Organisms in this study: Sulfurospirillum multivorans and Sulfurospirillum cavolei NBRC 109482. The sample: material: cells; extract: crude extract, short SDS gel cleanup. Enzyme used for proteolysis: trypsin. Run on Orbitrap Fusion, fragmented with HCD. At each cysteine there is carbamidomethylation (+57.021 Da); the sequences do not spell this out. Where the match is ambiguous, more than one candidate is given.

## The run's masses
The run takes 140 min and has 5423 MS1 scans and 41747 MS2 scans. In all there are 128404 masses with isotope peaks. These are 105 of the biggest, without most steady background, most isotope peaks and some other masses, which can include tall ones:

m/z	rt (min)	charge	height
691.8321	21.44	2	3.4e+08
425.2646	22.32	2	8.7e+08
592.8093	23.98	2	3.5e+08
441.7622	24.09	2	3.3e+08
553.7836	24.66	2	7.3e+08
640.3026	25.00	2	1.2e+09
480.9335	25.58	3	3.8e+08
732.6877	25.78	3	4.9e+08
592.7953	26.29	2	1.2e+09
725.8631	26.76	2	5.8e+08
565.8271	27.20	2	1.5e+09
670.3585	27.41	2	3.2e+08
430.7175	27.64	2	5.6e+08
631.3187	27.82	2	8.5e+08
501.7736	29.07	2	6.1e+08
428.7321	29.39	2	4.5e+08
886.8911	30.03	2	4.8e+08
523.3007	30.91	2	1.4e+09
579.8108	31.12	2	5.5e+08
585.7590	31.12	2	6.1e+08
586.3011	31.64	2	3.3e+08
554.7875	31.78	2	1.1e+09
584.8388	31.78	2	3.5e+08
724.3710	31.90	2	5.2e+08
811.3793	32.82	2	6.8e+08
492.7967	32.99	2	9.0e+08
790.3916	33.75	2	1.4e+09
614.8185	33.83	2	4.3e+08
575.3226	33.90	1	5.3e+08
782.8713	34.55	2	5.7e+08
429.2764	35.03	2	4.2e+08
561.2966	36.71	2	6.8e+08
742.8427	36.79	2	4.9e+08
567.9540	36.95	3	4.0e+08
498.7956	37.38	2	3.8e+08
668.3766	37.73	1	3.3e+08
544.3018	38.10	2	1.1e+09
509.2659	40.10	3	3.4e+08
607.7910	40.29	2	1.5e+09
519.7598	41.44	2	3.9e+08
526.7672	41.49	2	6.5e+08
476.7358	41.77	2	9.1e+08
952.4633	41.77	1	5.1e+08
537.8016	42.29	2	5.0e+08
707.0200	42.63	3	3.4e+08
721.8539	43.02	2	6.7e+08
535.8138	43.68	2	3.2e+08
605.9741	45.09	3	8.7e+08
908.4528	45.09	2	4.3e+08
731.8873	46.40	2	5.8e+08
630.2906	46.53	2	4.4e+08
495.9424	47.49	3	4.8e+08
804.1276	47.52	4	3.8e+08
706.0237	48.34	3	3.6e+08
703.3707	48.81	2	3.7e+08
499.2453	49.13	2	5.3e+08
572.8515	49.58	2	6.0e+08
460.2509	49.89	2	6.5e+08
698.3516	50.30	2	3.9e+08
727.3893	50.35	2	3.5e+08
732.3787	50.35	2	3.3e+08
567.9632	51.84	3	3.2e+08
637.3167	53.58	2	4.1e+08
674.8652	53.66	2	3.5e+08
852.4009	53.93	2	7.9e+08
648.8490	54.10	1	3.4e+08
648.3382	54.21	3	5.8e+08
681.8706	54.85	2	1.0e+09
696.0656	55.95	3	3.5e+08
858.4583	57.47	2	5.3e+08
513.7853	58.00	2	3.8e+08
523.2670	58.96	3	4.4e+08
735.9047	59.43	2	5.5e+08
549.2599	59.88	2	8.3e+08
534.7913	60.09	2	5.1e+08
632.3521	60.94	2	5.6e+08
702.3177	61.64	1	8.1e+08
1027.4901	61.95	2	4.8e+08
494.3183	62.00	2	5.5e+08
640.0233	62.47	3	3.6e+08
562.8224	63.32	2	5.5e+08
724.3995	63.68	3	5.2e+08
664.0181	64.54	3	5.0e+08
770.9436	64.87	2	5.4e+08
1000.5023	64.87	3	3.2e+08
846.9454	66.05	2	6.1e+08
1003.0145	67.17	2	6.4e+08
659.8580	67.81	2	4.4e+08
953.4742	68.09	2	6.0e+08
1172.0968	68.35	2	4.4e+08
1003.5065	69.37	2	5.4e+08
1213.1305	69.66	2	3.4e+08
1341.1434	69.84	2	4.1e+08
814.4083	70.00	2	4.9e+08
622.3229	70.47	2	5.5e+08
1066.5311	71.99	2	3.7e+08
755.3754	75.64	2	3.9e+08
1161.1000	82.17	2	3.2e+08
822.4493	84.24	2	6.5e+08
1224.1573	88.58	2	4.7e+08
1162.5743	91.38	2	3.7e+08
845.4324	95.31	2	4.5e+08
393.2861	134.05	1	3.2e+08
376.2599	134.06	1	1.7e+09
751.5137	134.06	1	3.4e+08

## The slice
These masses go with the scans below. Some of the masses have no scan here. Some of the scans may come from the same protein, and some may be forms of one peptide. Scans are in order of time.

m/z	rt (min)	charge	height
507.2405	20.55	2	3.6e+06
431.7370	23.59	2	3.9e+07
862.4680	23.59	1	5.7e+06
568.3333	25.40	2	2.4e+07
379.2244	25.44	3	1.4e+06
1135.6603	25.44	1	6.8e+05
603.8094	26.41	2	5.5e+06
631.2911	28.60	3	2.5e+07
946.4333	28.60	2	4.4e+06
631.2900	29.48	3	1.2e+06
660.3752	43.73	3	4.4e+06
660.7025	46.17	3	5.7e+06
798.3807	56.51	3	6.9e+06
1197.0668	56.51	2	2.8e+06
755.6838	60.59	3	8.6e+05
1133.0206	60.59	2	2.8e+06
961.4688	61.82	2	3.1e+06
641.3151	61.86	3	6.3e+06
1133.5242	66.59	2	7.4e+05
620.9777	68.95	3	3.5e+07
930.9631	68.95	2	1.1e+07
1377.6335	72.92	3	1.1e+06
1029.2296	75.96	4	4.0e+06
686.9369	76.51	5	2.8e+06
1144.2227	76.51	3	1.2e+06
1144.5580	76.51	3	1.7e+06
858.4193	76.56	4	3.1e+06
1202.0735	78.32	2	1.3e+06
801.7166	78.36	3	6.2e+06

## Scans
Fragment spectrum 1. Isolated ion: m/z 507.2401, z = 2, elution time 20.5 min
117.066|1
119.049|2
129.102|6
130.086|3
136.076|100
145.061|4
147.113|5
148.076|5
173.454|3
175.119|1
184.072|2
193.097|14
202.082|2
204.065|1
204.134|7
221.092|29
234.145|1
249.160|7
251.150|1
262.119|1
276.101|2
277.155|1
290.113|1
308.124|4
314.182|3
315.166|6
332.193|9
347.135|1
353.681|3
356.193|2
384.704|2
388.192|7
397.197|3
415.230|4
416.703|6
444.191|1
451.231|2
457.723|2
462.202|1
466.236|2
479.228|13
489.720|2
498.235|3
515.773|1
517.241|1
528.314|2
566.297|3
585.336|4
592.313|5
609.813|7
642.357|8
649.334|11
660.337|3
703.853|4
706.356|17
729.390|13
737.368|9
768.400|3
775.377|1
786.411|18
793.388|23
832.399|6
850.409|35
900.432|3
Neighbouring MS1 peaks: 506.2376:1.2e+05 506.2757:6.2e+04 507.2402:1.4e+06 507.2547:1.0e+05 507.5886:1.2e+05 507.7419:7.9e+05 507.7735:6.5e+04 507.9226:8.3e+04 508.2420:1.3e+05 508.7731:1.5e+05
Ranked matches:
  YGSGGLM(+15.99)QGK (high, 99%)
Protein: Modulator of drug activity B (SMUL_1411, A0AA86E2E4)
Peaks accounted for: 136.076 is Y immonium; 850.409 is y9; 221.092 is b2; 793.388 is y8; 786.411 is y9-CH4SO; 706.356 is y7; 193.097 is a2; 729.390 is y8-CH4SO; 479.228 is y4; 649.334 is y6; 332.193 is y3; 642.357 is y7-CH4SO; 204.134 is y2; 388.192 is y8-H2O 2+; 416.703 is y9-H2O 2+; 129.102 is y1-H2O; 315.166 is y3-NH3; 832.399 is y9-H2O; 147.113 is y1; 592.313 is y5; 585.336 is y6-CH4SO; 145.061 is internal-GS; 308.124 is b3; 415.230 is y4-CH4SO; 498.235 is prec-H2O 2+; 314.182 is y3-H2O; 397.197 is y8 2+; 130.086 is y1-NH3; 353.681 is y7 2+; 184.072 is internal-GSG-H2O; 528.314 is y5-CH4SO; 276.101 is internal-M(+15.99)Q; 202.082 is internal-GSG; 462.202 is y4-NH3; 775.377 is y8-H2O; 347.135 is b4-H2O; 290.113 is b3-H2O; 517.241 is b6-H2O; 117.066 is internal-GS-CO

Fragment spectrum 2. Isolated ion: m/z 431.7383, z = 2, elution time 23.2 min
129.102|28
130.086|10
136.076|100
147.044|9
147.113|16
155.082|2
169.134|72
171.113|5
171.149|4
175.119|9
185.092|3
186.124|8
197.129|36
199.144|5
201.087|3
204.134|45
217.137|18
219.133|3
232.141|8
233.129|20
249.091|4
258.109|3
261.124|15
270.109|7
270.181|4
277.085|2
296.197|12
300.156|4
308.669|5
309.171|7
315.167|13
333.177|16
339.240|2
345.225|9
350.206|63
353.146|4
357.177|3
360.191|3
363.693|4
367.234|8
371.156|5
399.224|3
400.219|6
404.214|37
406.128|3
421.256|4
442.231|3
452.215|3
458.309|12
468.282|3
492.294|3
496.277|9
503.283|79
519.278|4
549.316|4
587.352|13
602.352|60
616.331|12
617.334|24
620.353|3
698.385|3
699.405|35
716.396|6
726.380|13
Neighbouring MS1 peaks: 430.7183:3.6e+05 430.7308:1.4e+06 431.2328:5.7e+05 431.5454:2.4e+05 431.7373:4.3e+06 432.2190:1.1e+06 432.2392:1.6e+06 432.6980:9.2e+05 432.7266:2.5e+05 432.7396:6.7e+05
Ranked matches:
  YPVVAEGK (high, 99%)
Protein: Modulator of drug activity B (SMUL_1411, A0AA86E2E4)
Peaks accounted for: 136.076 is Y immonium; 503.283 is y5; 169.134 is internal-PV-CO; 350.206 is y7 2+; 602.352 is y6; 204.134 is y2; 404.214 is y4; 197.129 is internal-PV; 699.405 is y7; 129.102 is y1-H2O; 233.129 is a2; 333.177 is y3; 147.113 is y1; 261.124 is b2; 315.167 is y3-H2O; 296.197 is internal-PVV; 130.086 is y1-NH3; 496.277 is internal-PVVAE; 367.234 is internal-PVVA; 186.124 is y2-H2O; 199.144 is internal-VV; 171.113 is internal-VA; 270.181 is internal-VVA; 171.149 is internal-VV-CO; 300.156 is internal-VAE; 201.087 is internal-AE; 360.191 is b3; 357.177 is internal-VAEG; 399.224 is internal-VVAE; 258.109 is internal-AEG

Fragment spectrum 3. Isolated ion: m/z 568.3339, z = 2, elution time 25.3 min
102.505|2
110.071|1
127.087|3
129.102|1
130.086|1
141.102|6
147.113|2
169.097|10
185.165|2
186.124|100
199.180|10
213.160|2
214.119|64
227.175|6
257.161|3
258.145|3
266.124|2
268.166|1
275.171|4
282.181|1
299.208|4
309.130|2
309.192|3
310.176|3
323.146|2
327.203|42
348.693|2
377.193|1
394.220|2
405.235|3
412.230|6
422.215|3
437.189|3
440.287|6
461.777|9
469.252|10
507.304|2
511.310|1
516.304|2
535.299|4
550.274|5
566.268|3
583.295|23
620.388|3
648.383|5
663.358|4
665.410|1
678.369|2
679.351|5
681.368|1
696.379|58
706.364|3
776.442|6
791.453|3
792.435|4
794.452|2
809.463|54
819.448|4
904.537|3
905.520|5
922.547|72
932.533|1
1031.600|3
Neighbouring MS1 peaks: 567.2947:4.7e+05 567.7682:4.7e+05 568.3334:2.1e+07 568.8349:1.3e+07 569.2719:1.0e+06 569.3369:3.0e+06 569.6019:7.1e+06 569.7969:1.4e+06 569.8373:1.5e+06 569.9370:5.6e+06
Ranked matches:
  NVLIINGHQK (high, 99%)
Protein: Modulator of drug activity B (SMUL_1411, A0AA86E2E4)
Peaks accounted for: 186.124 is a2; 922.547 is y8; 214.119 is b2; 696.379 is y6; 809.463 is y7; 327.203 is b3; 583.295 is y5; 469.252 is y4; 199.180 is internal-LI-CO; 461.777 is y8 2+; 412.230 is y3; 440.287 is b4; 227.175 is internal-LI; 905.520 is y8-NH3; 679.351 is y6-NH3; 299.208 is a3; 275.171 is y2; 792.435 is y7-NH3; 258.145 is y2-NH3; 422.215 is internal-INGH; 405.235 is y7 2+; 566.268 is y5-NH3; 437.189 is internal-NGHQ; 257.161 is y2-H2O; 310.176 is b3-NH3; 309.192 is b3-H2O; 348.693 is y6 2+; 394.220 is y3-H2O; 147.113 is y1; 309.130 is internal-NGH; 213.160 is internal-VL; 266.124 is internal-HQ; 185.165 is internal-VL-CO; 323.146 is internal-GHQ; 511.310 is y9 2+; 130.086 is y1-NH3; 129.102 is y1-H2O; 110.071 is H immonium

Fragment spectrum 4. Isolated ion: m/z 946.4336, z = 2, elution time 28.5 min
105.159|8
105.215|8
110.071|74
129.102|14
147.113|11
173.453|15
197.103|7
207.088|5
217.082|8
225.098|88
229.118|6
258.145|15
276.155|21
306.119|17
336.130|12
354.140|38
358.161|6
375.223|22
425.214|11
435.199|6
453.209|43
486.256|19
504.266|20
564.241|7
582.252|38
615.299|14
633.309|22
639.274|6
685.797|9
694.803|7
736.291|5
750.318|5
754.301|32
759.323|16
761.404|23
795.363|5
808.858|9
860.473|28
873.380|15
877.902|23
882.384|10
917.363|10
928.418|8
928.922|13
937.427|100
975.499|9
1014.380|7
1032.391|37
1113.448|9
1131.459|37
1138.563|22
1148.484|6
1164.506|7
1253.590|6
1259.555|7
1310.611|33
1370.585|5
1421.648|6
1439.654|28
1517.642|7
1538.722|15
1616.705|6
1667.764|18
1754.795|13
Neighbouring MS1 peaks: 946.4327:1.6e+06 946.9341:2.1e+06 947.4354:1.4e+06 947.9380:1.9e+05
Ranked matches:
  HSEVEGDYDVKEEVEK (high, 99%)
Protein: Modulator of drug activity B (SMUL_1411, A0AA86E2E4)
Peaks accounted for: 937.427 is prec-H2O 2+; 225.098 is b2; 110.071 is H immonium; 453.209 is b4; 582.252 is b5; 354.140 is b3; 1032.391 is b9; 1131.459 is b10; 1310.611 is y11; 754.301 is b7; 860.473 is y7; 1439.654 is y12; 877.902 is y15 2+; 761.404 is y6; 633.309 is y5; 375.223 is y3; 1138.563 is y9; 276.155 is y2; 504.266 is y4; 486.256 is y4-H2O; 1667.764 is y14; 759.323 is b13 2+; 1538.722 is y13; 873.380 is b15 2+; 258.145 is y2-H2O; 129.102 is y1-H2O; 615.299 is y5-H2O; 1754.795 is y15; 336.130 is b3-H2O; 425.214 is a4; 147.113 is y1; 917.363 is b8; 975.499 is y8; 808.858 is b14 2+; 1113.448 is b10-H2O; 685.797 is b12-H2O 2+; 217.082 is internal-SE; 1014.380 is b9-H2O; 1259.555 is b11; 564.241 is b5-H2O; 694.803 is b12 2+; 1517.642 is b13; 197.103 is a2; 1253.590 is y10; 1616.705 is b14; 229.118 is internal-EV; 639.274 is b6; 1421.648 is y12-H2O; 435.199 is b4-H2O; 358.161 is internal-EVE; 1370.585 is b12-H2O; 750.318 is b13-H2O 2+; 207.088 is b2-H2O; 736.291 is b7-H2O

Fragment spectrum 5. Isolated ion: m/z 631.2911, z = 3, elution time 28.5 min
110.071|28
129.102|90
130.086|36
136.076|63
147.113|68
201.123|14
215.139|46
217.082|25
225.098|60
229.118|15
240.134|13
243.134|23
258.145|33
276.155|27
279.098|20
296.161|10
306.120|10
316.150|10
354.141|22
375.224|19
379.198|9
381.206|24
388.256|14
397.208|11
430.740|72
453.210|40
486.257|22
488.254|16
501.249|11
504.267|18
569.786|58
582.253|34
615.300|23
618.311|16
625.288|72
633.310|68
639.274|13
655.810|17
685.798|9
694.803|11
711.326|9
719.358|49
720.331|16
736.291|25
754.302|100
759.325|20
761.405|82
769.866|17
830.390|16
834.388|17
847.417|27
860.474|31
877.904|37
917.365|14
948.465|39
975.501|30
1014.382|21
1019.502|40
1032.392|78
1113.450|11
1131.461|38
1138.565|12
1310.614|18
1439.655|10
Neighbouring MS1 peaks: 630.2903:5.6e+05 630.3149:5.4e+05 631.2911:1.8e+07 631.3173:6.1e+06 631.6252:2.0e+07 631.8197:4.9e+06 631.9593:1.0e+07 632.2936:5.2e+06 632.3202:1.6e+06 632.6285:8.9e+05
The same neutral mass as scan 4, in a different charge state and at about the same time. Shared peaks include that scan's y5, y6, y7, y8, y9, y11, y12 and y15 2+.
Ranked matches:
  HSEVEGDYDVKEEVEK (high, 99%)
Protein: Modulator of drug activity B (SMUL_1411, A0AA86E2E4)
Peaks accounted for: 754.302 is b7; 129.102 is y1-H2O; 761.405 is y6; 1032.392 is b9; 430.740 is y7 2+; 625.288 is prec-H2O 3+; 633.310 is y5; 147.113 is y1; 136.076 is Y immonium; 225.098 is b2; 569.786 is y9 2+; 453.210 is b4; 1131.461 is b10; 877.904 is y15 2+; 130.086 is y1-NH3; 582.253 is b5; 258.145 is y2-H2O; 860.474 is y7; 975.501 is y8; 110.071 is H immonium; 276.155 is y2; 736.291 is b7-H2O; 217.082 is internal-SE; 381.206 is y6 2+; 615.300 is y5-H2O; 486.257 is y4-H2O; 354.141 is b3; 1014.382 is b9-H2O; 279.098 is internal-DY; 759.325 is b13 2+; 375.224 is y3; 504.267 is y4; 1310.614 is y11; 655.810 is y11 2+; 769.866 is y13 2+; 834.388 is y14 2+; 720.331 is y12 2+; 488.254 is y8 2+; 229.118 is internal-EV; 201.123 is internal-EV-CO; 917.365 is b8; 639.274 is b6; 1138.565 is y9; 1113.450 is b10-H2O; 694.803 is b12 2+; 1439.655 is y12; 316.150 is internal-SEV; 685.798 is b12-H2O 2+; 711.326 is y12-H2O 2+

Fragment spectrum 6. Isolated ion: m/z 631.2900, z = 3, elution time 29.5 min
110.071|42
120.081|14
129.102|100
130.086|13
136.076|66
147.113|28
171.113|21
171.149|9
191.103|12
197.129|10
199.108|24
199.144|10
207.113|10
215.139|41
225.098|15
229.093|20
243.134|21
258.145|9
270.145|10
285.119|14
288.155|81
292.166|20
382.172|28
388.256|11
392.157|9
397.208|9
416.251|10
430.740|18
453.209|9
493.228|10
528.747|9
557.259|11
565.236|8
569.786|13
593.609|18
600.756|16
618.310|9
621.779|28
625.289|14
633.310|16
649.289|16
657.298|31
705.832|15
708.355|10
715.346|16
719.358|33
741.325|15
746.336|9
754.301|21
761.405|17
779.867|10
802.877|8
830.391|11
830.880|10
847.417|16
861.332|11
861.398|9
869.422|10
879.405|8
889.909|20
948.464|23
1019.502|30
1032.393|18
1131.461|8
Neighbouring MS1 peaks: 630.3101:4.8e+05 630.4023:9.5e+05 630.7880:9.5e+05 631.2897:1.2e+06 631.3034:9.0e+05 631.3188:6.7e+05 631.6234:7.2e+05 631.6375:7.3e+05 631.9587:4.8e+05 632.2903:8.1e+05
The same precursor as scan 5. The peaks in common include that scan's b7, b9, b10, y1, y5, y6, y7 2+ and y9 2+.
Ranked matches:
  HSEVEGDYDVKEEVEK (fairly high, 90%)
Protein: Modulator of drug activity B (SMUL_1411, A0AA86E2E4)
Peaks accounted for: 129.102 is y1-H2O; 136.076 is Y immonium; 110.071 is H immonium; 147.113 is y1; 754.301 is b7; 430.740 is y7 2+; 1032.393 is b9; 761.405 is y6; 633.310 is y5; 225.098 is b2; 625.289 is prec-H2O 3+; 130.086 is y1-NH3; 569.786 is y9 2+; 453.209 is b4; 258.145 is y2-H2O; 1131.461 is b10
Likely interfering peptide: NNYKVEMPHE, 2+, precursor 630.79. Ions: 229.093 is b2; 285.119 is y2; 382.172 is y3; 392.157 is b3; 741.325 is y6; 869.422 is y7; 879.405 is b7

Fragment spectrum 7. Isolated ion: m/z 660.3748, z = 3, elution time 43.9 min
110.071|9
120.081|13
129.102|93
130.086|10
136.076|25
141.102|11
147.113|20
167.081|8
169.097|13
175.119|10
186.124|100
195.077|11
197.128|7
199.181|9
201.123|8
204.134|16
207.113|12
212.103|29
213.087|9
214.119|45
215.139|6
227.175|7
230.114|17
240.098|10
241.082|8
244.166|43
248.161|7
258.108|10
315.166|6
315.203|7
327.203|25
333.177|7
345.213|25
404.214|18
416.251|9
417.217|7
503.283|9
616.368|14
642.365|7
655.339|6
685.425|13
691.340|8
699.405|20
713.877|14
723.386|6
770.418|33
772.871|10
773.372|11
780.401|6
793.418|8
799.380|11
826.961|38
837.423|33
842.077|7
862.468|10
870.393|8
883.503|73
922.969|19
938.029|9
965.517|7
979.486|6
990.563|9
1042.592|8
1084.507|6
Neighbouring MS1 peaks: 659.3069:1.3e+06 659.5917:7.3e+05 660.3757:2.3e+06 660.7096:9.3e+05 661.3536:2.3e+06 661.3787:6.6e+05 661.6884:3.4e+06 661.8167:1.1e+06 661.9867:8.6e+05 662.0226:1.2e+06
Relative to scan 3, the neutral mass is about 843.45 Da heavier. Recurring here: scan 3's b2, b3 and y1. Moved by the same mass, divided by the ion's charge: scan 3's y6 2+ to 770.418 (y14 2+ here), y7 2+ to 826.961 (y15 2+ here), y8 2+ to 883.503 (y16 2+ here).
Ranked matches:
  NVLIINGHQKYPVVAEGK (high, 99%)
Protein: Modulator of drug activity B (SMUL_1411, A0AA86E2E4)
Peaks accounted for: 186.124 is a2; 129.102 is y1-H2O; 883.503 is y16 2+; 214.119 is b2; 826.961 is y15 2+; 770.418 is y14 2+; 136.076 is Y immonium; 327.203 is b3; 699.405 is y7; 147.113 is y1; 404.214 is y4; 204.134 is y2; 713.877 is y13 2+; 130.086 is y1-NH3; 240.098 is internal-AEG-H2O; 862.468 is y8; 258.108 is internal-AEG; 503.283 is y5; 199.181 is internal-LI-CO; 110.071 is H immonium; 990.563 is y9; 227.175 is internal-LI; 197.128 is internal-PV; 333.177 is y3; 315.166 is y3-H2O

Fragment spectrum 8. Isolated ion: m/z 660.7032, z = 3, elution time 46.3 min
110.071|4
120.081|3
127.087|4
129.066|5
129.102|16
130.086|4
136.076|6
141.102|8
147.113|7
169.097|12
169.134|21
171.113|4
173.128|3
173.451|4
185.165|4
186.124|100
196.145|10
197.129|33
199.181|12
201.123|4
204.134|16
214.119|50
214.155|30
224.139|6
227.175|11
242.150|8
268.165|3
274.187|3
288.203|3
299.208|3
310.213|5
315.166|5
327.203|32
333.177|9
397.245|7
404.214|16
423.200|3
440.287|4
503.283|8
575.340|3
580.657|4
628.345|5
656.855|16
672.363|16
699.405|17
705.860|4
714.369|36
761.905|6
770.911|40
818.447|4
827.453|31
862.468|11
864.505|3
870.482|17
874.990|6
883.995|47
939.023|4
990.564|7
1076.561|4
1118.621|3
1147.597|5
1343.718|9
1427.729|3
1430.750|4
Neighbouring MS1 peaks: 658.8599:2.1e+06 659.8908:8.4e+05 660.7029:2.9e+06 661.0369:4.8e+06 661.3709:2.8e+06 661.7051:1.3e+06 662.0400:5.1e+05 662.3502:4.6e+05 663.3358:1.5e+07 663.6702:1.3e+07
Compared with scan 7, the neutral mass is about 0.99 Da heavier. Recurring here: that scan's b3, y1, y2, y3, y4, y5, y7 and y9. Shifted by that mass, divided by the ion's charge: scan 7's y13 2+ to 714.369, y14 2+ to 770.911, y15 2+ to 827.453, y16 2+ to 883.995.
Ranked matches:
  NVLIIN(+0.98)GHQKYPVVAEGK (high, 99%)
Protein: Modulator of drug activity B (SMUL_1411, A0AA86E2E4)
Peaks accounted for: 186.124 is a2; 214.119 is b2; 883.995 is y16 2+; 770.911 is y14 2+; 714.369 is y13 2+; 197.129 is internal-PV; 327.203 is b3; 827.453 is y15 2+; 169.134 is internal-PV-CO; 699.405 is y7; 404.214 is y4; 656.855 is y12 2+; 129.102 is y1-H2O; 204.134 is y2; 199.181 is internal-LI-CO; 227.175 is internal-LI; 333.177 is y3; 503.283 is y5; 147.113 is y1; 990.564 is y9; 874.990 is y16-H2O 2+; 136.076 is Y immonium; 761.905 is y14-H2O 2+; 315.166 is y3-H2O; 628.345 is y11 2+; 440.287 is b4; 705.860 is y13-NH3 2+; 130.086 is y1-NH3; 110.071 is H immonium; 171.113 is internal-VA; 818.447 is y15-H2O 2+; 1427.729 is y13; 299.208 is a3; 423.200 is internal-IN(+0.98)GH

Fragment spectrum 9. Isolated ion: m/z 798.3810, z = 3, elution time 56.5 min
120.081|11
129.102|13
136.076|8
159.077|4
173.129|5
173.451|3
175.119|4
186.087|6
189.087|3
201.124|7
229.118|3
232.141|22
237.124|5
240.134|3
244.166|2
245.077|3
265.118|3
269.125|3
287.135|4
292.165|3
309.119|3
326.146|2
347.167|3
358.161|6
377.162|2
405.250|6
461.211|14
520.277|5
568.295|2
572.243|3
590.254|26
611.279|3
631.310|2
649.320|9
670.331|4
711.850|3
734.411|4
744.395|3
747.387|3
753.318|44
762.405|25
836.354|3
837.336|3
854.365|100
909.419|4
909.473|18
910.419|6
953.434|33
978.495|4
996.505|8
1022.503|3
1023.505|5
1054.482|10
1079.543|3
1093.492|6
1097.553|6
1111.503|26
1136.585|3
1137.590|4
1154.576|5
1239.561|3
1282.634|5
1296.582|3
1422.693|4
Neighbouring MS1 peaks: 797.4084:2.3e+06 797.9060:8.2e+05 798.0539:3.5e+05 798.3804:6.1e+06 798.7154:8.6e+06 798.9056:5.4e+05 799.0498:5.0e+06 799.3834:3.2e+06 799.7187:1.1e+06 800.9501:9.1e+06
Ranked matches:
  KYIDEIFSTGQGTVTYENDGR (high, 99%)
Protein: Modulator of drug activity B (SMUL_1411, A0AA86E2E4)
Peaks accounted for: 854.365 is y7; 753.318 is y6; 953.434 is y8; 590.254 is y5; 1111.503 is y10; 762.405 is b6; 232.141 is y2; 909.473 is b7; 461.211 is y4; 120.081 is F immonium; 1054.482 is y9; 649.320 is b5; 996.505 is b8; 136.076 is Y immonium; 201.124 is internal-TV; 1093.492 is y10-H2O; 1097.553 is b9; 186.087 is internal-GQ; 358.161 is internal-IDE; 405.250 is b3; 1282.634 is b11; 520.277 is b4; 237.124 is internal-TY-CO; 173.129 is internal-TV-CO; 1154.576 is b10; 978.495 is b8-H2O; 287.135 is internal-TGQ; 670.331 is b12 2+; 175.119 is y1; 159.077 is internal-TG; 1422.693 is b13-H2O; 734.411 is a6; 245.077 is internal-DE; 229.118 is internal-ID; 1296.582 is y12; 347.167 is y3; 269.125 is internal-TGQ-H2O; 711.850 is b13-H2O 2+; 1079.543 is b9-H2O; 611.279 is y11-H2O 2+; 189.087 is internal-ST; 744.395 is b6-H2O; 292.165 is b2; 265.118 is internal-TY; 836.354 is y7-H2O; 572.243 is y5-H2O; 837.336 is y7-NH3; 1239.561 is y11; 377.162 is y6 2+; 631.310 is b5-H2O

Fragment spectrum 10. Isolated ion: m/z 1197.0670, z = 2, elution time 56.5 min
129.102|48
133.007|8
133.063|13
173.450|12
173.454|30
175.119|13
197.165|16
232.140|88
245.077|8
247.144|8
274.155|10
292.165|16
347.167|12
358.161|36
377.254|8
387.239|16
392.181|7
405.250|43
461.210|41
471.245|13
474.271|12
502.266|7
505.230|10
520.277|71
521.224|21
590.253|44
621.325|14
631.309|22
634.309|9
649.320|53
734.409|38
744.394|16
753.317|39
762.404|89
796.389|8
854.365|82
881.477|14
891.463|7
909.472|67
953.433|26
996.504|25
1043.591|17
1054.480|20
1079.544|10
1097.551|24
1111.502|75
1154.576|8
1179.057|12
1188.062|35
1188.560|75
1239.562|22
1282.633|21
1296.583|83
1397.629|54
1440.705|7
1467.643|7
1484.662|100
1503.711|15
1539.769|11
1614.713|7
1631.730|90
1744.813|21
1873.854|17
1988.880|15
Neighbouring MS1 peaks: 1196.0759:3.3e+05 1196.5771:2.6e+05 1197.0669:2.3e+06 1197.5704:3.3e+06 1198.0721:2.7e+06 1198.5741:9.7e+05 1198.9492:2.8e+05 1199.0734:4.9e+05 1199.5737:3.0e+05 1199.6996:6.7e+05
The same neutral mass as scan 9, in a different charge state and at about the same time. The peaks in common include scan 9's y5, y6, y7, y8, y9, y10, y11 and y12.
Ranked matches:
  KYIDEIFSTGQGTVTYENDGR (high, 99%)
Protein: Modulator of drug activity B (SMUL_1411, A0AA86E2E4)
Peaks accounted for: 1484.662 is y14; 1631.730 is y15; 762.404 is b6; 232.140 is y2; 1296.583 is y12; 854.365 is y7; 1111.502 is y10; 1188.560 is prec-NH3 2+; 520.277 is b4; 909.472 is b7; 1397.629 is y13; 649.320 is b5; 590.253 is y5; 405.250 is b3; 461.210 is y4; 753.317 is y6; 734.409 is a6; 358.161 is internal-IDE; 1188.062 is prec-H2O 2+; 953.433 is y8; 996.504 is b8; 1097.551 is b9; 631.309 is b5-H2O; 1239.562 is y11; 1282.633 is b11; 1744.813 is y16; 521.224 is internal-YIDE; 1054.480 is y9; 1873.854 is y17; 744.394 is b6-H2O; 292.165 is b2; 387.239 is b3-H2O; 1988.880 is y18; 881.477 is a7; 621.325 is a5; 175.119 is y1; 471.245 is internal-IDEI; 347.167 is y3; 1539.769 is b14; 505.230 is internal-DEIF; 1079.544 is b9-H2O; 274.155 is b2-H2O; 1154.576 is b10; 245.077 is internal-DE; 377.254 is a3; 1467.643 is y14-NH3; 502.266 is b4-H2O; 392.181 is internal-YID; 1614.713 is y15-NH3; 891.463 is b7-H2O; 1440.705 is b13

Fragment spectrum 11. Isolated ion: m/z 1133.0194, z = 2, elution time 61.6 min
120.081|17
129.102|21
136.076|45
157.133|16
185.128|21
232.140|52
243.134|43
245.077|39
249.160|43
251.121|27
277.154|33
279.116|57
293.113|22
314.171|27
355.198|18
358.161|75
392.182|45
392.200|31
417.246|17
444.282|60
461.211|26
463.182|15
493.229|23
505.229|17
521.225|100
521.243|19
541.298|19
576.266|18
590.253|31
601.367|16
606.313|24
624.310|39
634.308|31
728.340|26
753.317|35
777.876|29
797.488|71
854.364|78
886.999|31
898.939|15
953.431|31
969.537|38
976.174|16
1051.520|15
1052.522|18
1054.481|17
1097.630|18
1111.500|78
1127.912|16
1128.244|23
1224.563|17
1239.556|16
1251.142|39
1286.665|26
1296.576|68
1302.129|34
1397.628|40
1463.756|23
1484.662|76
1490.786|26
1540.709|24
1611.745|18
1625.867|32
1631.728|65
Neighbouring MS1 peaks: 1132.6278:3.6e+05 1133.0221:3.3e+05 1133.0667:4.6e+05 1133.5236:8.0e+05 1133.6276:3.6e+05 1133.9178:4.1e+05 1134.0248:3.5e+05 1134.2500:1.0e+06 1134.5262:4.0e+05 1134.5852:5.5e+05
Compared with scan 10, the neutral mass is about 128.10 Da lighter. Recurring here: that scan's y8, y9, y10, y11, y12, y13, y14 and y15. Moved by the same mass: that scan's b3 to 277.154 (b2 here), b4 to 392.182 (b3 here), b5 to 521.225 (b4 here), b6 to 634.308 (b5 here).
Ranked matches:
  YIDEIFSTGQGTVTYENDGR (high, 99%)
Protein: Modulator of drug activity B (SMUL_1411, A0AA86E2E4)
Peaks accounted for: 521.225 is b4; 854.364 is y7; 1111.500 is y10; 1484.662 is y14; 358.161 is internal-IDE; 1296.576 is y12; 1631.728 is y15; 232.140 is y2; 136.076 is Y immonium; 392.182 is b3; 243.134 is internal-EI; 249.160 is a2; 1397.628 is y13; 245.077 is internal-DE; 753.317 is y6; 277.154 is b2; 590.253 is y5; 634.308 is b5; 953.431 is y8; 461.211 is y4; 606.313 is a5; 493.229 is a4; 293.113 is internal-YE; 505.229 is internal-DEIF; 120.081 is F immonium; 1054.481 is y9; 1239.556 is y11
Likely interfering peptide: WTVSPEKAPDQSEVIEITYEKGDPVALNGVK, 3+, precursor 1133.92. Ions: 417.246 is y4; 601.367 is y6; 797.488 is y8; 969.537 is y10; 1097.630 is y11; 1490.786 is y14

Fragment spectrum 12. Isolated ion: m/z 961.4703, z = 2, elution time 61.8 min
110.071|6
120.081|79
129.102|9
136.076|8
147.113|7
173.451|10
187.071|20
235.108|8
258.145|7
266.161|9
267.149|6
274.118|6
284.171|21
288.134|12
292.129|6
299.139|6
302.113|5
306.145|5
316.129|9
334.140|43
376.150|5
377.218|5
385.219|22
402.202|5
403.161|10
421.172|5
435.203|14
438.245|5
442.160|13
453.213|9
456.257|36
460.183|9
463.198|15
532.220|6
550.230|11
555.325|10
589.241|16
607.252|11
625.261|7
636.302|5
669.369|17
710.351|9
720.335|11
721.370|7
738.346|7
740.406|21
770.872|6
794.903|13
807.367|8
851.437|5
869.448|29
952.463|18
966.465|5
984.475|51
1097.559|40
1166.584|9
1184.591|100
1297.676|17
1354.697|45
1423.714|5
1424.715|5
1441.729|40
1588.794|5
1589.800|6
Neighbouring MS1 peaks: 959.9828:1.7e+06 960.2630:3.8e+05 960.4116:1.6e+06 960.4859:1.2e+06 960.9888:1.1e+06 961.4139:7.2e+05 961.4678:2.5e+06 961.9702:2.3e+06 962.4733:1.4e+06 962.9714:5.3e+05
Ranked matches:
  EGFFSGLSLDEANVATHK (high, 99%)
Protein: Modulator of drug activity B (SMUL_1411, A0AA86E2E4)
Peaks accounted for: 1184.591 is y11; 120.081 is F immonium; 984.475 is y9; 1354.697 is y13; 334.140 is b3; 1441.729 is y14; 1097.559 is y10; 456.257 is y4; 869.448 is y8; 385.219 is y3; 740.406 is y7; 284.171 is y2; 187.071 is b2; 952.463 is prec-H2O 2+; 1297.676 is y12; 669.369 is y6; 463.198 is b4-H2O; 794.903 is y15 2+; 550.230 is b5-H2O; 607.252 is b6-H2O; 720.335 is b7-H2O; 555.325 is y5; 316.129 is b3-H2O; 129.102 is y1-H2O; 710.351 is a7; 1166.584 is y11-H2O; 266.161 is y2-H2O; 235.108 is internal-FS; 807.367 is b8-H2O; 625.261 is b6; 721.370 is y14 2+; 258.145 is internal-SGL; 738.346 is b7; 147.113 is y1; 110.071 is H immonium; 1589.800 is y15 iso1; 292.129 is internal-FSG; 274.118 is internal-FSG-H2O; 966.465 is y9-H2O; 1424.715 is y14-H2O iso1; 1423.714 is y14-H2O; 306.145 is a3; 851.437 is y8-H2O; 438.245 is y4-H2O; 1588.794 is y15

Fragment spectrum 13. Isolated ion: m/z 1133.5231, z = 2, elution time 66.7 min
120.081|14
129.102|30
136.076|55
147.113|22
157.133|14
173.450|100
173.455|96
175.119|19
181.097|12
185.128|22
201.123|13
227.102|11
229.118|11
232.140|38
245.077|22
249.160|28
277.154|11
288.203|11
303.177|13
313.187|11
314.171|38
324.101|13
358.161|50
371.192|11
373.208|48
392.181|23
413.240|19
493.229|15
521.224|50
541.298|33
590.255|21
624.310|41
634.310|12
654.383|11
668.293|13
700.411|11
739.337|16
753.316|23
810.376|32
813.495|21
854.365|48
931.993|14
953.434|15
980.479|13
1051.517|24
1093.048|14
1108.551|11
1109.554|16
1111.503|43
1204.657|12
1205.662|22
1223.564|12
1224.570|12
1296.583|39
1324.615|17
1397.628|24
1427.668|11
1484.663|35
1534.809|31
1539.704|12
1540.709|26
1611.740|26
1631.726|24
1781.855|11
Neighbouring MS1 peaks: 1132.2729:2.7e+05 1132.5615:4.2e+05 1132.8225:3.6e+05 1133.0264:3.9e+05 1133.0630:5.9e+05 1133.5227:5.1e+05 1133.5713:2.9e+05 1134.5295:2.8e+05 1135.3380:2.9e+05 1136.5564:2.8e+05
Ranked matches:
  YIDEIFSTGQGTVTYENDGR isolated at M+1 (high, 99%)
Protein: Modulator of drug activity B (SMUL_1411, A0AA86E2E4)
Peaks accounted for: 136.076 is Y immonium; 358.161 is internal-IDE; 521.224 is b4; 854.365 is y7; 1111.503 is y10; 1296.583 is y12; 232.140 is y2; 1484.663 is y14; 249.160 is a2; 1631.726 is y15; 1397.628 is y13; 392.181 is b3; 753.316 is y6; 590.255 is y5; 175.119 is y1; 953.434 is y8; 493.229 is a4; 120.081 is F immonium; 634.310 is b5; 277.154 is b2

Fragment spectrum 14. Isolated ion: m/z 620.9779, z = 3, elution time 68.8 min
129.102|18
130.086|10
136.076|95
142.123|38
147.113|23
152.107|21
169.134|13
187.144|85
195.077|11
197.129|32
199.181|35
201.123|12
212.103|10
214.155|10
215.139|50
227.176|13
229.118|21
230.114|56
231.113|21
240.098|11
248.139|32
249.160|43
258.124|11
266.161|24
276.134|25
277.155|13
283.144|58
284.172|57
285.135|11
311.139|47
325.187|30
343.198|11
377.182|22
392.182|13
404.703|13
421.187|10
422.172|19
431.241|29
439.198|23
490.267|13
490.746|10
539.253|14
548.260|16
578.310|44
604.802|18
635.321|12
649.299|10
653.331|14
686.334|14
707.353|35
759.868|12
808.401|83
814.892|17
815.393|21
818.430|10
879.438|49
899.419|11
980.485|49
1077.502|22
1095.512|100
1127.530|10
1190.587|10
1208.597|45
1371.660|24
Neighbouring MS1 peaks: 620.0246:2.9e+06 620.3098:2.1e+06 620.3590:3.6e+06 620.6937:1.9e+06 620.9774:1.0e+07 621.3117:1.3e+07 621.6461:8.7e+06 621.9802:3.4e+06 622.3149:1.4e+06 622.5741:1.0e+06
Ranked matches:
  LTQFYIDTATEFFHK (high, 99%)
Protein: Modulator of drug activity B (SMUL_1411, A0AA86E2E4)
Peaks accounted for: 1095.512 is y9; 136.076 is Y immonium; 187.144 is a2; 808.401 is y6; 283.144 is internal-FY-CO; 284.172 is y2; 230.114 is internal-TQ; 215.139 is b2; 879.438 is y7; 980.485 is y8; 311.139 is internal-FY; 1208.597 is y10; 578.310 is y4; 249.160 is internal-YI-CO; 707.353 is y5; 248.139 is internal-QF-CO; 197.129 is b2-H2O; 325.187 is b3-H2O; 431.241 is y3; 276.134 is internal-QF; 266.161 is y2-H2O; 1371.660 is y11; 147.113 is y1; 439.198 is internal-QFY; 377.182 is internal-TQF; 1077.502 is y9-H2O; 229.118 is internal-ID; 815.393 is y13-H2O 2+ iso1; 129.102 is y1-H2O; 604.802 is y10 2+; 814.892 is y13-H2O 2+; 548.260 is y9 2+; 539.253 is y9-H2O 2+; 653.331 is b5; 686.334 is y11 2+; 404.703 is y6 2+; 392.182 is internal-YID; 490.267 is b4; 277.155 is internal-YI; 759.868 is y12 2+; 635.321 is b5-H2O; 201.123 is internal-ID-CO; 285.135 is internal-FH; 343.198 is b3; 490.746 is y8 2+; 130.086 is y1-NH3; 212.103 is internal-TQ-H2O; 1190.587 is y10-H2O

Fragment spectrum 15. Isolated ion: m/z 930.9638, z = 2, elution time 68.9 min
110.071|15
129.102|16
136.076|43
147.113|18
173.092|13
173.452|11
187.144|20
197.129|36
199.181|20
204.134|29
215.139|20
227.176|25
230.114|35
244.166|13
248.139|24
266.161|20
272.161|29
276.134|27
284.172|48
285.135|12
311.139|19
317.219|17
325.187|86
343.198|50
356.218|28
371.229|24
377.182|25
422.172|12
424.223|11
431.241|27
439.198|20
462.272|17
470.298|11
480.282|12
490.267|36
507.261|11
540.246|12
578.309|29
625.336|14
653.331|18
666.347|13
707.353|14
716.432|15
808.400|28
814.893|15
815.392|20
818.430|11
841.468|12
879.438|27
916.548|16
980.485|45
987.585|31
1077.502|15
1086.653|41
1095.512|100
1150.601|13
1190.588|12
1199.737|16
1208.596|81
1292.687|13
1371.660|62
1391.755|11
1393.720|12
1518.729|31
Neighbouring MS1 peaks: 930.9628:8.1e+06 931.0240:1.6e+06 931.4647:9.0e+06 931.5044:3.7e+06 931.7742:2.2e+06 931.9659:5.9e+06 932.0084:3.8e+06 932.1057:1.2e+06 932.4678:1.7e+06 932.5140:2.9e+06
The same neutral mass as scan 14, at another charge and at about the same time. Recurring here: scan 14's y4, y5, y6, y7, y8, y9, y10 and y11.
Ranked matches:
  LTQFYIDTATEFFHK (high, 99%)
Protein: Modulator of drug activity B (SMUL_1411, A0AA86E2E4)
Peaks accounted for: 1095.512 is y9; 325.187 is b3-H2O; 1208.596 is y10; 1371.660 is y11; 343.198 is b3; 284.172 is y2; 980.485 is y8; 136.076 is Y immonium; 197.129 is b2-H2O; 490.267 is b4; 230.114 is internal-TQ; 1518.729 is y12; 578.309 is y4; 808.400 is y6; 431.241 is y3; 879.438 is y7; 276.134 is internal-QF; 377.182 is internal-TQF; 248.139 is internal-QF-CO; 815.392 is y13-H2O 2+ iso1; 187.144 is a2; 215.139 is b2; 439.198 is internal-QFY; 266.161 is y2-H2O; 311.139 is internal-FY; 147.113 is y1; 653.331 is b5; 462.272 is a4; 129.102 is y1-H2O; 814.893 is y13-H2O 2+; 1077.502 is y9-H2O; 110.071 is H immonium; 707.353 is y5; 625.336 is a5; 173.092 is internal-TA; 1190.588 is y10-H2O; 285.135 is internal-FH; 540.246 is internal-TQFY; 424.223 is internal-FYI
Likely interfering peptide: LLEIDKELELGEYIGK, 2+, precursor 931.51. Ions: 204.134 is y2; 227.176 is b2; 317.219 is y3; 356.218 is b3; 480.282 is y4; 666.347 is y6; 841.468 is b7; 1150.601 is y10; 1393.720 is y12

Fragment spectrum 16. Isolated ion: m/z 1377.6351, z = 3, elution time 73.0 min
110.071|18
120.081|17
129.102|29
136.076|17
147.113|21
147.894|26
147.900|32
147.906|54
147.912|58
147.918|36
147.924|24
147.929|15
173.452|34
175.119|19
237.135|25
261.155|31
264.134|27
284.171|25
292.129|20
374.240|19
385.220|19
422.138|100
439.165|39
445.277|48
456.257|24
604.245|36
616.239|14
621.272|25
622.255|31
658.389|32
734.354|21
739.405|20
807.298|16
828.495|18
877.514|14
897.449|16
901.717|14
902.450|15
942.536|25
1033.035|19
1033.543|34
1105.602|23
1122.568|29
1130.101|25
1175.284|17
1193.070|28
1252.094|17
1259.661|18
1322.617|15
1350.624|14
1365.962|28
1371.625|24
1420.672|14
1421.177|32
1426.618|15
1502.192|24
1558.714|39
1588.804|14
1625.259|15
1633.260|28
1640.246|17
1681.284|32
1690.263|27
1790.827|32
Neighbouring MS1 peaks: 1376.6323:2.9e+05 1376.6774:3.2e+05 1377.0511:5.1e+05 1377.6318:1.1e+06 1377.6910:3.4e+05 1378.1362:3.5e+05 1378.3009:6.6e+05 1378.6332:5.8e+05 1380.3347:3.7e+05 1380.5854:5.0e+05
Ranked matches:
  QYM(+15.99)LSITYNCPTSEFNDKEGFFSGLSLDEANVATHK isolated at M+1 (low, 50%)
  QYM(+15.99)LSITYN(+0.98)CPTSEFNDKEGFFSGLSLDEANVATHK (very low, 5%)
Protein: Modulator of drug activity B (SMUL_1411, A0AA86E2E4), if the peptide is right
Peaks accounted for, taking the likeliest candidate: 422.138 is b3-NH3; 439.165 is b3; 1421.177 is y26 2+ iso1; 622.255 is b5-NH3; 129.102 is y1-H2O; 264.134 is a2; 284.171 is y2; 621.272 is b5-H2O; 1371.625 is prec-NH3 3+; 456.257 is y4; 147.113 is y1; 734.354 is b6-H2O; 292.129 is b2; 385.220 is y3; 110.071 is H immonium; 120.081 is F immonium; 136.076 is Y immonium; 1420.672 is y26 2+; 1588.804 is y15

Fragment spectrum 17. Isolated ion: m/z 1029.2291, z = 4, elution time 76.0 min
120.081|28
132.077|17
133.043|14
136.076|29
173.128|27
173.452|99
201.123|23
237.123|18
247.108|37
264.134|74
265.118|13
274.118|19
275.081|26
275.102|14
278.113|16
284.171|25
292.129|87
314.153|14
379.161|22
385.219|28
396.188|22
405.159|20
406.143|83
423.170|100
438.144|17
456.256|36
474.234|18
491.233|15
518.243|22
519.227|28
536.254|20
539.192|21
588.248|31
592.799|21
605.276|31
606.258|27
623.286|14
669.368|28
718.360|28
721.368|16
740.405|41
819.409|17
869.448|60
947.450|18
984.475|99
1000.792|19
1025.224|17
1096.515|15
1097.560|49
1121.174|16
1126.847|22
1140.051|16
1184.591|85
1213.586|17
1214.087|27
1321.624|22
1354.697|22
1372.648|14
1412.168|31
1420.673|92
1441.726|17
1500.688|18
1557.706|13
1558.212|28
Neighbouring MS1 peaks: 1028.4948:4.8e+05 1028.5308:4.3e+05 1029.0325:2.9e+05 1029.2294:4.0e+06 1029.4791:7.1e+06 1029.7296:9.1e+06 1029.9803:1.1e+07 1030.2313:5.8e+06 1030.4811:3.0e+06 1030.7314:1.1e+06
Against scan 12, the neutral mass is about 2191.96 Da heavier. Shared peaks include that scan's y7, y8, y9, y10, y11, y13, y14 and y14 2+.
Ranked matches:
  QYMLSITYNCPTSEFNDKEGFFSGLSLDEANVATHK (high, 99%)
Protein: Modulator of drug activity B (SMUL_1411, A0AA86E2E4)
Peaks accounted for: 423.170 is b3; 984.475 is y9; 1420.673 is y26 2+; 292.129 is b2; 1184.591 is y11; 406.143 is b3-NH3; 264.134 is a2; 869.448 is y8; 1097.560 is y10; 740.405 is y7; 247.108 is internal-TY-H2O; 456.256 is y4; 605.276 is b5-H2O; 1412.168 is y26-NH3 2+; 136.076 is Y immonium; 120.081 is F immonium; 1558.212 is y28 2+ iso1; 385.219 is y3; 669.368 is y6; 718.360 is b6-H2O; 519.227 is b4-NH3; 173.128 is internal-LS-CO; 1214.087 is y22 2+ iso1; 606.258 is b5-NH3; 275.081 is internal-NC; 284.171 is y2; 201.123 is internal-LS; 1126.847 is y30 3+; 1354.697 is y13; 1321.624 is y24 2+; 379.161 is internal-TYN; 518.243 is b4-H2O; 592.799 is y11 2+; 539.192 is internal-TYNC; 536.254 is b4; 405.159 is b3-H2O; 1000.792 is y27 3+; 274.118 is b2-H2O; 947.450 is y26 3+; 237.123 is internal-TY-CO; 1500.688 is y27 2+; 1441.726 is y14; 438.144 is internal-YNC; 819.409 is b7-H2O; 1213.586 is y22 2+; 721.368 is y14 2+; 278.113 is internal-YN; 1140.051 is y21 2+; 1096.515 is b9-H2O; 623.286 is b5; 133.043 is C(cam) immonium; 275.102 is b2-NH3; 1557.706 is y28 2+; 265.118 is internal-TY

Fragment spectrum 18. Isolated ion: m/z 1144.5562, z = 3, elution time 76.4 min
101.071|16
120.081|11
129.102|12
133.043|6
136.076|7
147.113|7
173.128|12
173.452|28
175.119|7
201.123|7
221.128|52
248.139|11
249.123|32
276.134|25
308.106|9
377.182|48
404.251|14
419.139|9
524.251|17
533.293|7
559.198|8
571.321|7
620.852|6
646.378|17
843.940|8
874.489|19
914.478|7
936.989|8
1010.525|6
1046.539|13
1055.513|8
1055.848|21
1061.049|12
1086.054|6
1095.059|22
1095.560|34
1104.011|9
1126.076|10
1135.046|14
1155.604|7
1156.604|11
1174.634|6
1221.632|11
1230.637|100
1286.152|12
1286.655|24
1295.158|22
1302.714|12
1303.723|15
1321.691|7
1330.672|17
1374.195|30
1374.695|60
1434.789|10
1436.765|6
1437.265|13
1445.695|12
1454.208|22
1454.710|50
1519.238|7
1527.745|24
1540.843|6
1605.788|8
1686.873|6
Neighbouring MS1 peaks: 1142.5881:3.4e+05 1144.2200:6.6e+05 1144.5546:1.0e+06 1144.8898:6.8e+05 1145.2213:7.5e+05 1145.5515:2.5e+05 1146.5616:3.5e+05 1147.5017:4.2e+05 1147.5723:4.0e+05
Ranked matches:
  TFQFCSAEPLETFSVHDIFKGDLDLEKEK isolated at M+1 (high, 99%)
Protein: Modulator of drug activity B (SMUL_1411, A0AA86E2E4)
Peaks accounted for: 1230.637 is y21 2+; 1374.695 is y24 2+ iso1; 221.128 is a2; 1454.710 is y25 2+ iso1; 377.182 is b3; 249.123 is b2; 1374.195 is y24 2+; 276.134 is internal-FQ; 1527.745 is y26 2+; 1286.655 is y22-NH3 2+; 1295.158 is y22 2+; 1454.208 is y25 2+; 874.489 is y7; 1330.672 is y23 2+; 524.251 is b4; 646.378 is y5; 101.071 is Q immonium; 404.251 is y3; 1046.539 is y9; 129.102 is y1-H2O; 1445.695 is y25-NH3 2+; 1061.049 is y18 2+; 1286.152 is y22-H2O 2+; 120.081 is F immonium; 248.139 is internal-FQ-CO; 1221.632 is y21-H2O 2+; 1434.789 is y12; 308.106 is internal-FC; 936.989 is y16 2+; 843.940 is y14 2+; 1519.238 is y26-NH3 2+; 147.113 is y1; 533.293 is y4; 1321.691 is y11; 1686.873 is y14; 1010.525 is y17 2+; 133.043 is C(cam) immonium; 1174.634 is y10

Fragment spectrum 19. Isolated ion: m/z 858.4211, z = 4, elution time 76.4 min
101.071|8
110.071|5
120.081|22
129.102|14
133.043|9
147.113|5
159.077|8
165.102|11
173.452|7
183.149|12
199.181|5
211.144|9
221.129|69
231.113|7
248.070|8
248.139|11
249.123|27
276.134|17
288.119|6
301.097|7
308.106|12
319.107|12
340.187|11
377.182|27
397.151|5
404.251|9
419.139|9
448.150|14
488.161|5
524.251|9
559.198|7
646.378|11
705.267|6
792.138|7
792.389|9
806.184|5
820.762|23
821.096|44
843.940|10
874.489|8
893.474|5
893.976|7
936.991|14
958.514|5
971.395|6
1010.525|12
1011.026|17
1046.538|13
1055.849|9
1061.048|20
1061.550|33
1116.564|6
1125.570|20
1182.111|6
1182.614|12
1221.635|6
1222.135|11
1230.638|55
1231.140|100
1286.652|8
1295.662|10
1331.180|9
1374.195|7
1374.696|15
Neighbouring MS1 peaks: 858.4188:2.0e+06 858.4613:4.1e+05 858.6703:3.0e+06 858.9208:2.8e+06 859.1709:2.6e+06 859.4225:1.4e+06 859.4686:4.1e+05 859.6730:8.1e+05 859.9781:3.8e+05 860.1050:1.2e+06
Ranked matches:
  TFQFCSAEPLETFSVHDIFKGDLDLEKEK (high, 99%)
Protein: Modulator of drug activity B (SMUL_1411, A0AA86E2E4)
Peaks accounted for: 1231.140 is y21 2+ iso1; 221.129 is a2; 1230.638 is y21 2+; 821.096 is y21 3+ iso1; 1061.550 is y18 2+ iso1; 249.123 is b2; 377.182 is b3; 820.762 is y21 3+; 120.081 is F immonium; 1061.048 is y18 2+; 1125.570 is y19 2+; 276.134 is internal-FQ; 1011.026 is y17 2+ iso1; 1374.696 is y24 2+ iso1; 129.102 is y1-H2O; 936.991 is y16 2+; 448.150 is internal-CSAE; 1046.538 is y9; 183.149 is internal-PL-CO; 1182.614 is y20 2+ iso1; 1010.525 is y17 2+; 319.107 is internal-CSA; 308.106 is internal-FC; 340.187 is internal-EPL; 646.378 is y5; 248.139 is internal-FQ-CO; 1222.135 is y21-NH3 2+; 843.940 is y14 2+; 524.251 is b4; 404.251 is y3; 133.043 is C(cam) immonium; 211.144 is internal-PL; 1286.652 is y22-NH3 2+; 101.071 is Q immonium; 248.070 is internal-CS; 159.077 is internal-SA; 874.489 is y7; 1374.195 is y24 2+; 301.097 is internal-CSA-H2O; 231.113 is b2-H2O; 893.976 is y15 2+ iso1; 1182.111 is y20 2+; 1221.635 is y21-H2O 2+; 971.395 is b8; 288.119 is internal-SAE; 1116.564 is y19-H2O 2+; 147.113 is y1; 893.474 is y15 2+; 110.071 is H immonium

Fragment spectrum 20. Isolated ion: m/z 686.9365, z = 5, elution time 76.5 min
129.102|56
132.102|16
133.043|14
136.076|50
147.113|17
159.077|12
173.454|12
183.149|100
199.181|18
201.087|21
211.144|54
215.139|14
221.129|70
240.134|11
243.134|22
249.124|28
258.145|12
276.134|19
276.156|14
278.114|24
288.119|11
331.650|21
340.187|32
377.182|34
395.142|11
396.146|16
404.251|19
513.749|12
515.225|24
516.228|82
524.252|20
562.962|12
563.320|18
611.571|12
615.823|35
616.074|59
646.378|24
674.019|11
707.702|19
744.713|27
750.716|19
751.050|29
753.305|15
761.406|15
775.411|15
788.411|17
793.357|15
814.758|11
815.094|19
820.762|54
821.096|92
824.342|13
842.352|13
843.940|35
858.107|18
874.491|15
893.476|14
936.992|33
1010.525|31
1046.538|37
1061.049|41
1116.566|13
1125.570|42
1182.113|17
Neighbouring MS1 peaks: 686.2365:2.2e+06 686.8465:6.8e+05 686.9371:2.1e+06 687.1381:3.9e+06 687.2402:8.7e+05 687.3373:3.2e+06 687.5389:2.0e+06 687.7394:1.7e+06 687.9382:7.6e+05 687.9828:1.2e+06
Same neutral mass as scan 19, in a different charge state and at about the same time. Recurring here: scan 19's y14 2+, y15 2+, y16 2+, y17 2+, y18 2+, y19 2+, y20 2+ and y21 3+.
Ranked matches:
  TFQFCSAEPLETFSVHDIFKGDLDLEKEK (high, 99%)
Protein: Modulator of drug activity B (SMUL_1411, A0AA86E2E4)
Peaks accounted for: 183.149 is internal-PL-CO; 821.096 is y21 3+ iso1; 221.129 is a2; 129.102 is y1-H2O; 211.144 is internal-PL; 820.762 is y21 3+; 1125.570 is y19 2+; 1061.049 is y18 2+; 1046.538 is y9; 843.940 is y14 2+; 377.182 is b3; 936.992 is y16 2+; 340.187 is internal-EPL; 1010.525 is y17 2+; 751.050 is y19 3+ iso1; 249.124 is b2; 646.378 is y5; 243.134 is internal-LE; 201.087 is internal-AE; 524.252 is b4; 707.702 is y18 3+; 750.716 is y19 3+; 404.251 is y3; 276.134 is internal-FQ; 147.113 is y1; 788.411 is y20 3+; 1182.113 is y20 2+; 874.491 is y7; 761.406 is y6; 775.411 is y13 2+; 753.305 is b6-H2O; 276.156 is y2; 215.139 is internal-LE-CO; 893.476 is y15 2+; 133.043 is C(cam) immonium; 1116.566 is y19-H2O 2+; 824.342 is b7-H2O; 842.352 is b7; 159.077 is internal-SA; 562.962 is y14 3+; 258.145 is y2-H2O; 288.119 is internal-SAE; 395.142 is internal-FCS; 674.019 is y17 3+

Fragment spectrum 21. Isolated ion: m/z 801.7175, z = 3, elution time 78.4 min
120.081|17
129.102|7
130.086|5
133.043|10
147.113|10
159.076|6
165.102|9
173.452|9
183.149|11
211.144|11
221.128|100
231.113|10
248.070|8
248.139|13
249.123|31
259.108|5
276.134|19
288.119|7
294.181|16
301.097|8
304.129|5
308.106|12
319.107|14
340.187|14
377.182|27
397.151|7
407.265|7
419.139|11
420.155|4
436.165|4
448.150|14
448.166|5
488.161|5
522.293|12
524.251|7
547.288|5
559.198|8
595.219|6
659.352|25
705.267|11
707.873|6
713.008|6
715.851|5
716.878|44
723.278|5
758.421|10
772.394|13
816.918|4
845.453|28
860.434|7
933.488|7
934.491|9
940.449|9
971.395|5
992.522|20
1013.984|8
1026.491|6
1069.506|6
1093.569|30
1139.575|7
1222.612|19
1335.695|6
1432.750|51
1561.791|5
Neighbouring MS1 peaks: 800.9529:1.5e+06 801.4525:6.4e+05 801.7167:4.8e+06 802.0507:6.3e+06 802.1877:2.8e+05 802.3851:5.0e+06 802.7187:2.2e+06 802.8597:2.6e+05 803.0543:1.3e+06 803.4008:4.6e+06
Relative to scan 20, this peptide measures about 1027.52 Da lighter. Shared peaks include that scan's b2, b3, b4 and y1. Shifted by that mass, divided by the ion's charge: scan 20's y18 2+ to 547.288 (y9 2+ here).
Ranked matches:
  TFQFCSAEPLETFSVHDIFK (high, 99%)
Protein: Modulator of drug activity B (SMUL_1411, A0AA86E2E4)
Peaks accounted for: 221.128 is a2; 1432.750 is y12; 716.878 is y12 2+; 249.123 is b2; 1093.569 is y9; 845.453 is y7; 377.182 is b3; 659.352 is y5; 992.522 is y8; 1222.612 is y10; 276.134 is internal-FQ; 120.081 is F immonium; 294.181 is y2; 448.150 is internal-CSAE; 340.187 is internal-EPL; 319.107 is internal-CSA; 772.394 is y13-H2O 2+; 248.139 is internal-FQ-CO; 308.106 is internal-FC; 522.293 is y4; 183.149 is internal-PL-CO; 211.144 is internal-PL; 133.043 is C(cam) immonium; 147.113 is y1; 758.421 is y6; 231.113 is b2-H2O; 940.449 is y16 2+; 301.097 is internal-CSA-H2O; 248.070 is internal-CS; 1013.984 is y17 2+; 407.265 is y3; 860.434 is y15 2+; 129.102 is y1-H2O; 524.251 is b4; 288.119 is internal-SAE; 1069.506 is y18-NH3 2+; 707.873 is y12-H2O 2+; 1335.695 is y11; 159.076 is internal-SA; 971.395 is b8; 547.288 is y9 2+; 1561.791 is y13; 130.086 is y1-NH3; 436.165 is internal-QFC; 816.918 is y14 2+

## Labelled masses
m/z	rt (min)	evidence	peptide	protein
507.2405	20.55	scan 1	YGSGGLM(+15.99)QGK	Modulator of drug activity B (A0AA86E2E4)
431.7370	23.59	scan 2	YPVVAEGK	Modulator of drug activity B (A0AA86E2E4)
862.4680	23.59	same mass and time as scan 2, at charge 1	YPVVAEGK	Modulator of drug activity B (A0AA86E2E4)
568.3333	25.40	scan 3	NVLIINGHQK	Modulator of drug activity B (A0AA86E2E4)
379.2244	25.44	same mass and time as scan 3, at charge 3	NVLIINGHQK	Modulator of drug activity B (A0AA86E2E4)
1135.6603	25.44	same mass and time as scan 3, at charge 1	NVLIINGHQK	Modulator of drug activity B (A0AA86E2E4)
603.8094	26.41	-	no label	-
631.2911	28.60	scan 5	HSEVEGDYDVKEEVEK	Modulator of drug activity B (A0AA86E2E4)
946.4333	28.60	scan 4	HSEVEGDYDVKEEVEK	Modulator of drug activity B (A0AA86E2E4)
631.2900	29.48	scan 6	HSEVEGDYDVKEEVEK	Modulator of drug activity B (A0AA86E2E4)
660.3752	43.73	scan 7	NVLIINGHQKYPVVAEGK	Modulator of drug activity B (A0AA86E2E4)
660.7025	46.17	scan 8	NVLIIN(+0.98)GHQKYPVVAEGK	Modulator of drug activity B (A0AA86E2E4)
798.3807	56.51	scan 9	KYIDEIFSTGQGTVTYENDGR	Modulator of drug activity B (A0AA86E2E4)
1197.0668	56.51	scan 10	KYIDEIFSTGQGTVTYENDGR	Modulator of drug activity B (A0AA86E2E4)
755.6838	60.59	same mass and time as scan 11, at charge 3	YIDEIFSTGQGTVTYENDGR	Modulator of drug activity B (A0AA86E2E4)
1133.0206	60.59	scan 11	YIDEIFSTGQGTVTYENDGR	Modulator of drug activity B (A0AA86E2E4)
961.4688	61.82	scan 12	EGFFSGLSLDEANVATHK	Modulator of drug activity B (A0AA86E2E4)
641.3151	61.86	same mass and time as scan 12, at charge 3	EGFFSGLSLDEANVATHK	Modulator of drug activity B (A0AA86E2E4)
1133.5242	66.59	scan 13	YIDEIFSTGQGTVTYENDGR isolated at M+1	Modulator of drug activity B (A0AA86E2E4)
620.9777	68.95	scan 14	LTQFYIDTATEFFHK	Modulator of drug activity B (A0AA86E2E4)
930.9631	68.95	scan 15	LTQFYIDTATEFFHK	Modulator of drug activity B (A0AA86E2E4)
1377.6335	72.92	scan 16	QYM(+15.99)LSITYNCPTSEFNDKEGFFSGLSLDEANVATHK isolated at M+1 (uncertain)	Modulator of drug activity B (A0AA86E2E4), if the peptide is right
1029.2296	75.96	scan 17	QYMLSITYNCPTSEFNDKEGFFSGLSLDEANVATHK	Modulator of drug activity B (A0AA86E2E4)
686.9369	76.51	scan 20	TFQFCSAEPLETFSVHDIFKGDLDLEKEK	Modulator of drug activity B (A0AA86E2E4)
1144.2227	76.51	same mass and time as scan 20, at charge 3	TFQFCSAEPLETFSVHDIFKGDLDLEKEK	Modulator of drug activity B (A0AA86E2E4)
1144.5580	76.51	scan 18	TFQFCSAEPLETFSVHDIFKGDLDLEKEK isolated at M+1	Modulator of drug activity B (A0AA86E2E4)
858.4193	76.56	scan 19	TFQFCSAEPLETFSVHDIFKGDLDLEKEK	Modulator of drug activity B (A0AA86E2E4)
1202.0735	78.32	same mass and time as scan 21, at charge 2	TFQFCSAEPLETFSVHDIFK	Modulator of drug activity B (A0AA86E2E4)
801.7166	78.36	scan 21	TFQFCSAEPLETFSVHDIFK	Modulator of drug activity B (A0AA86E2E4)

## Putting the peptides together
- Scans 1, 2, 3, 4, 5, 6, 7, 8, 9, 10, 11, 12, 13, 14, 15, 17, 18, 19, 20 and 21: 12 peptides of Modulator of drug activity B (SMUL_1411, A0AA86E2E4). These scans cover residues 3-35, 42-57, 81-101 and 110-184 of its 196 residues. Scan 16 may belong here too.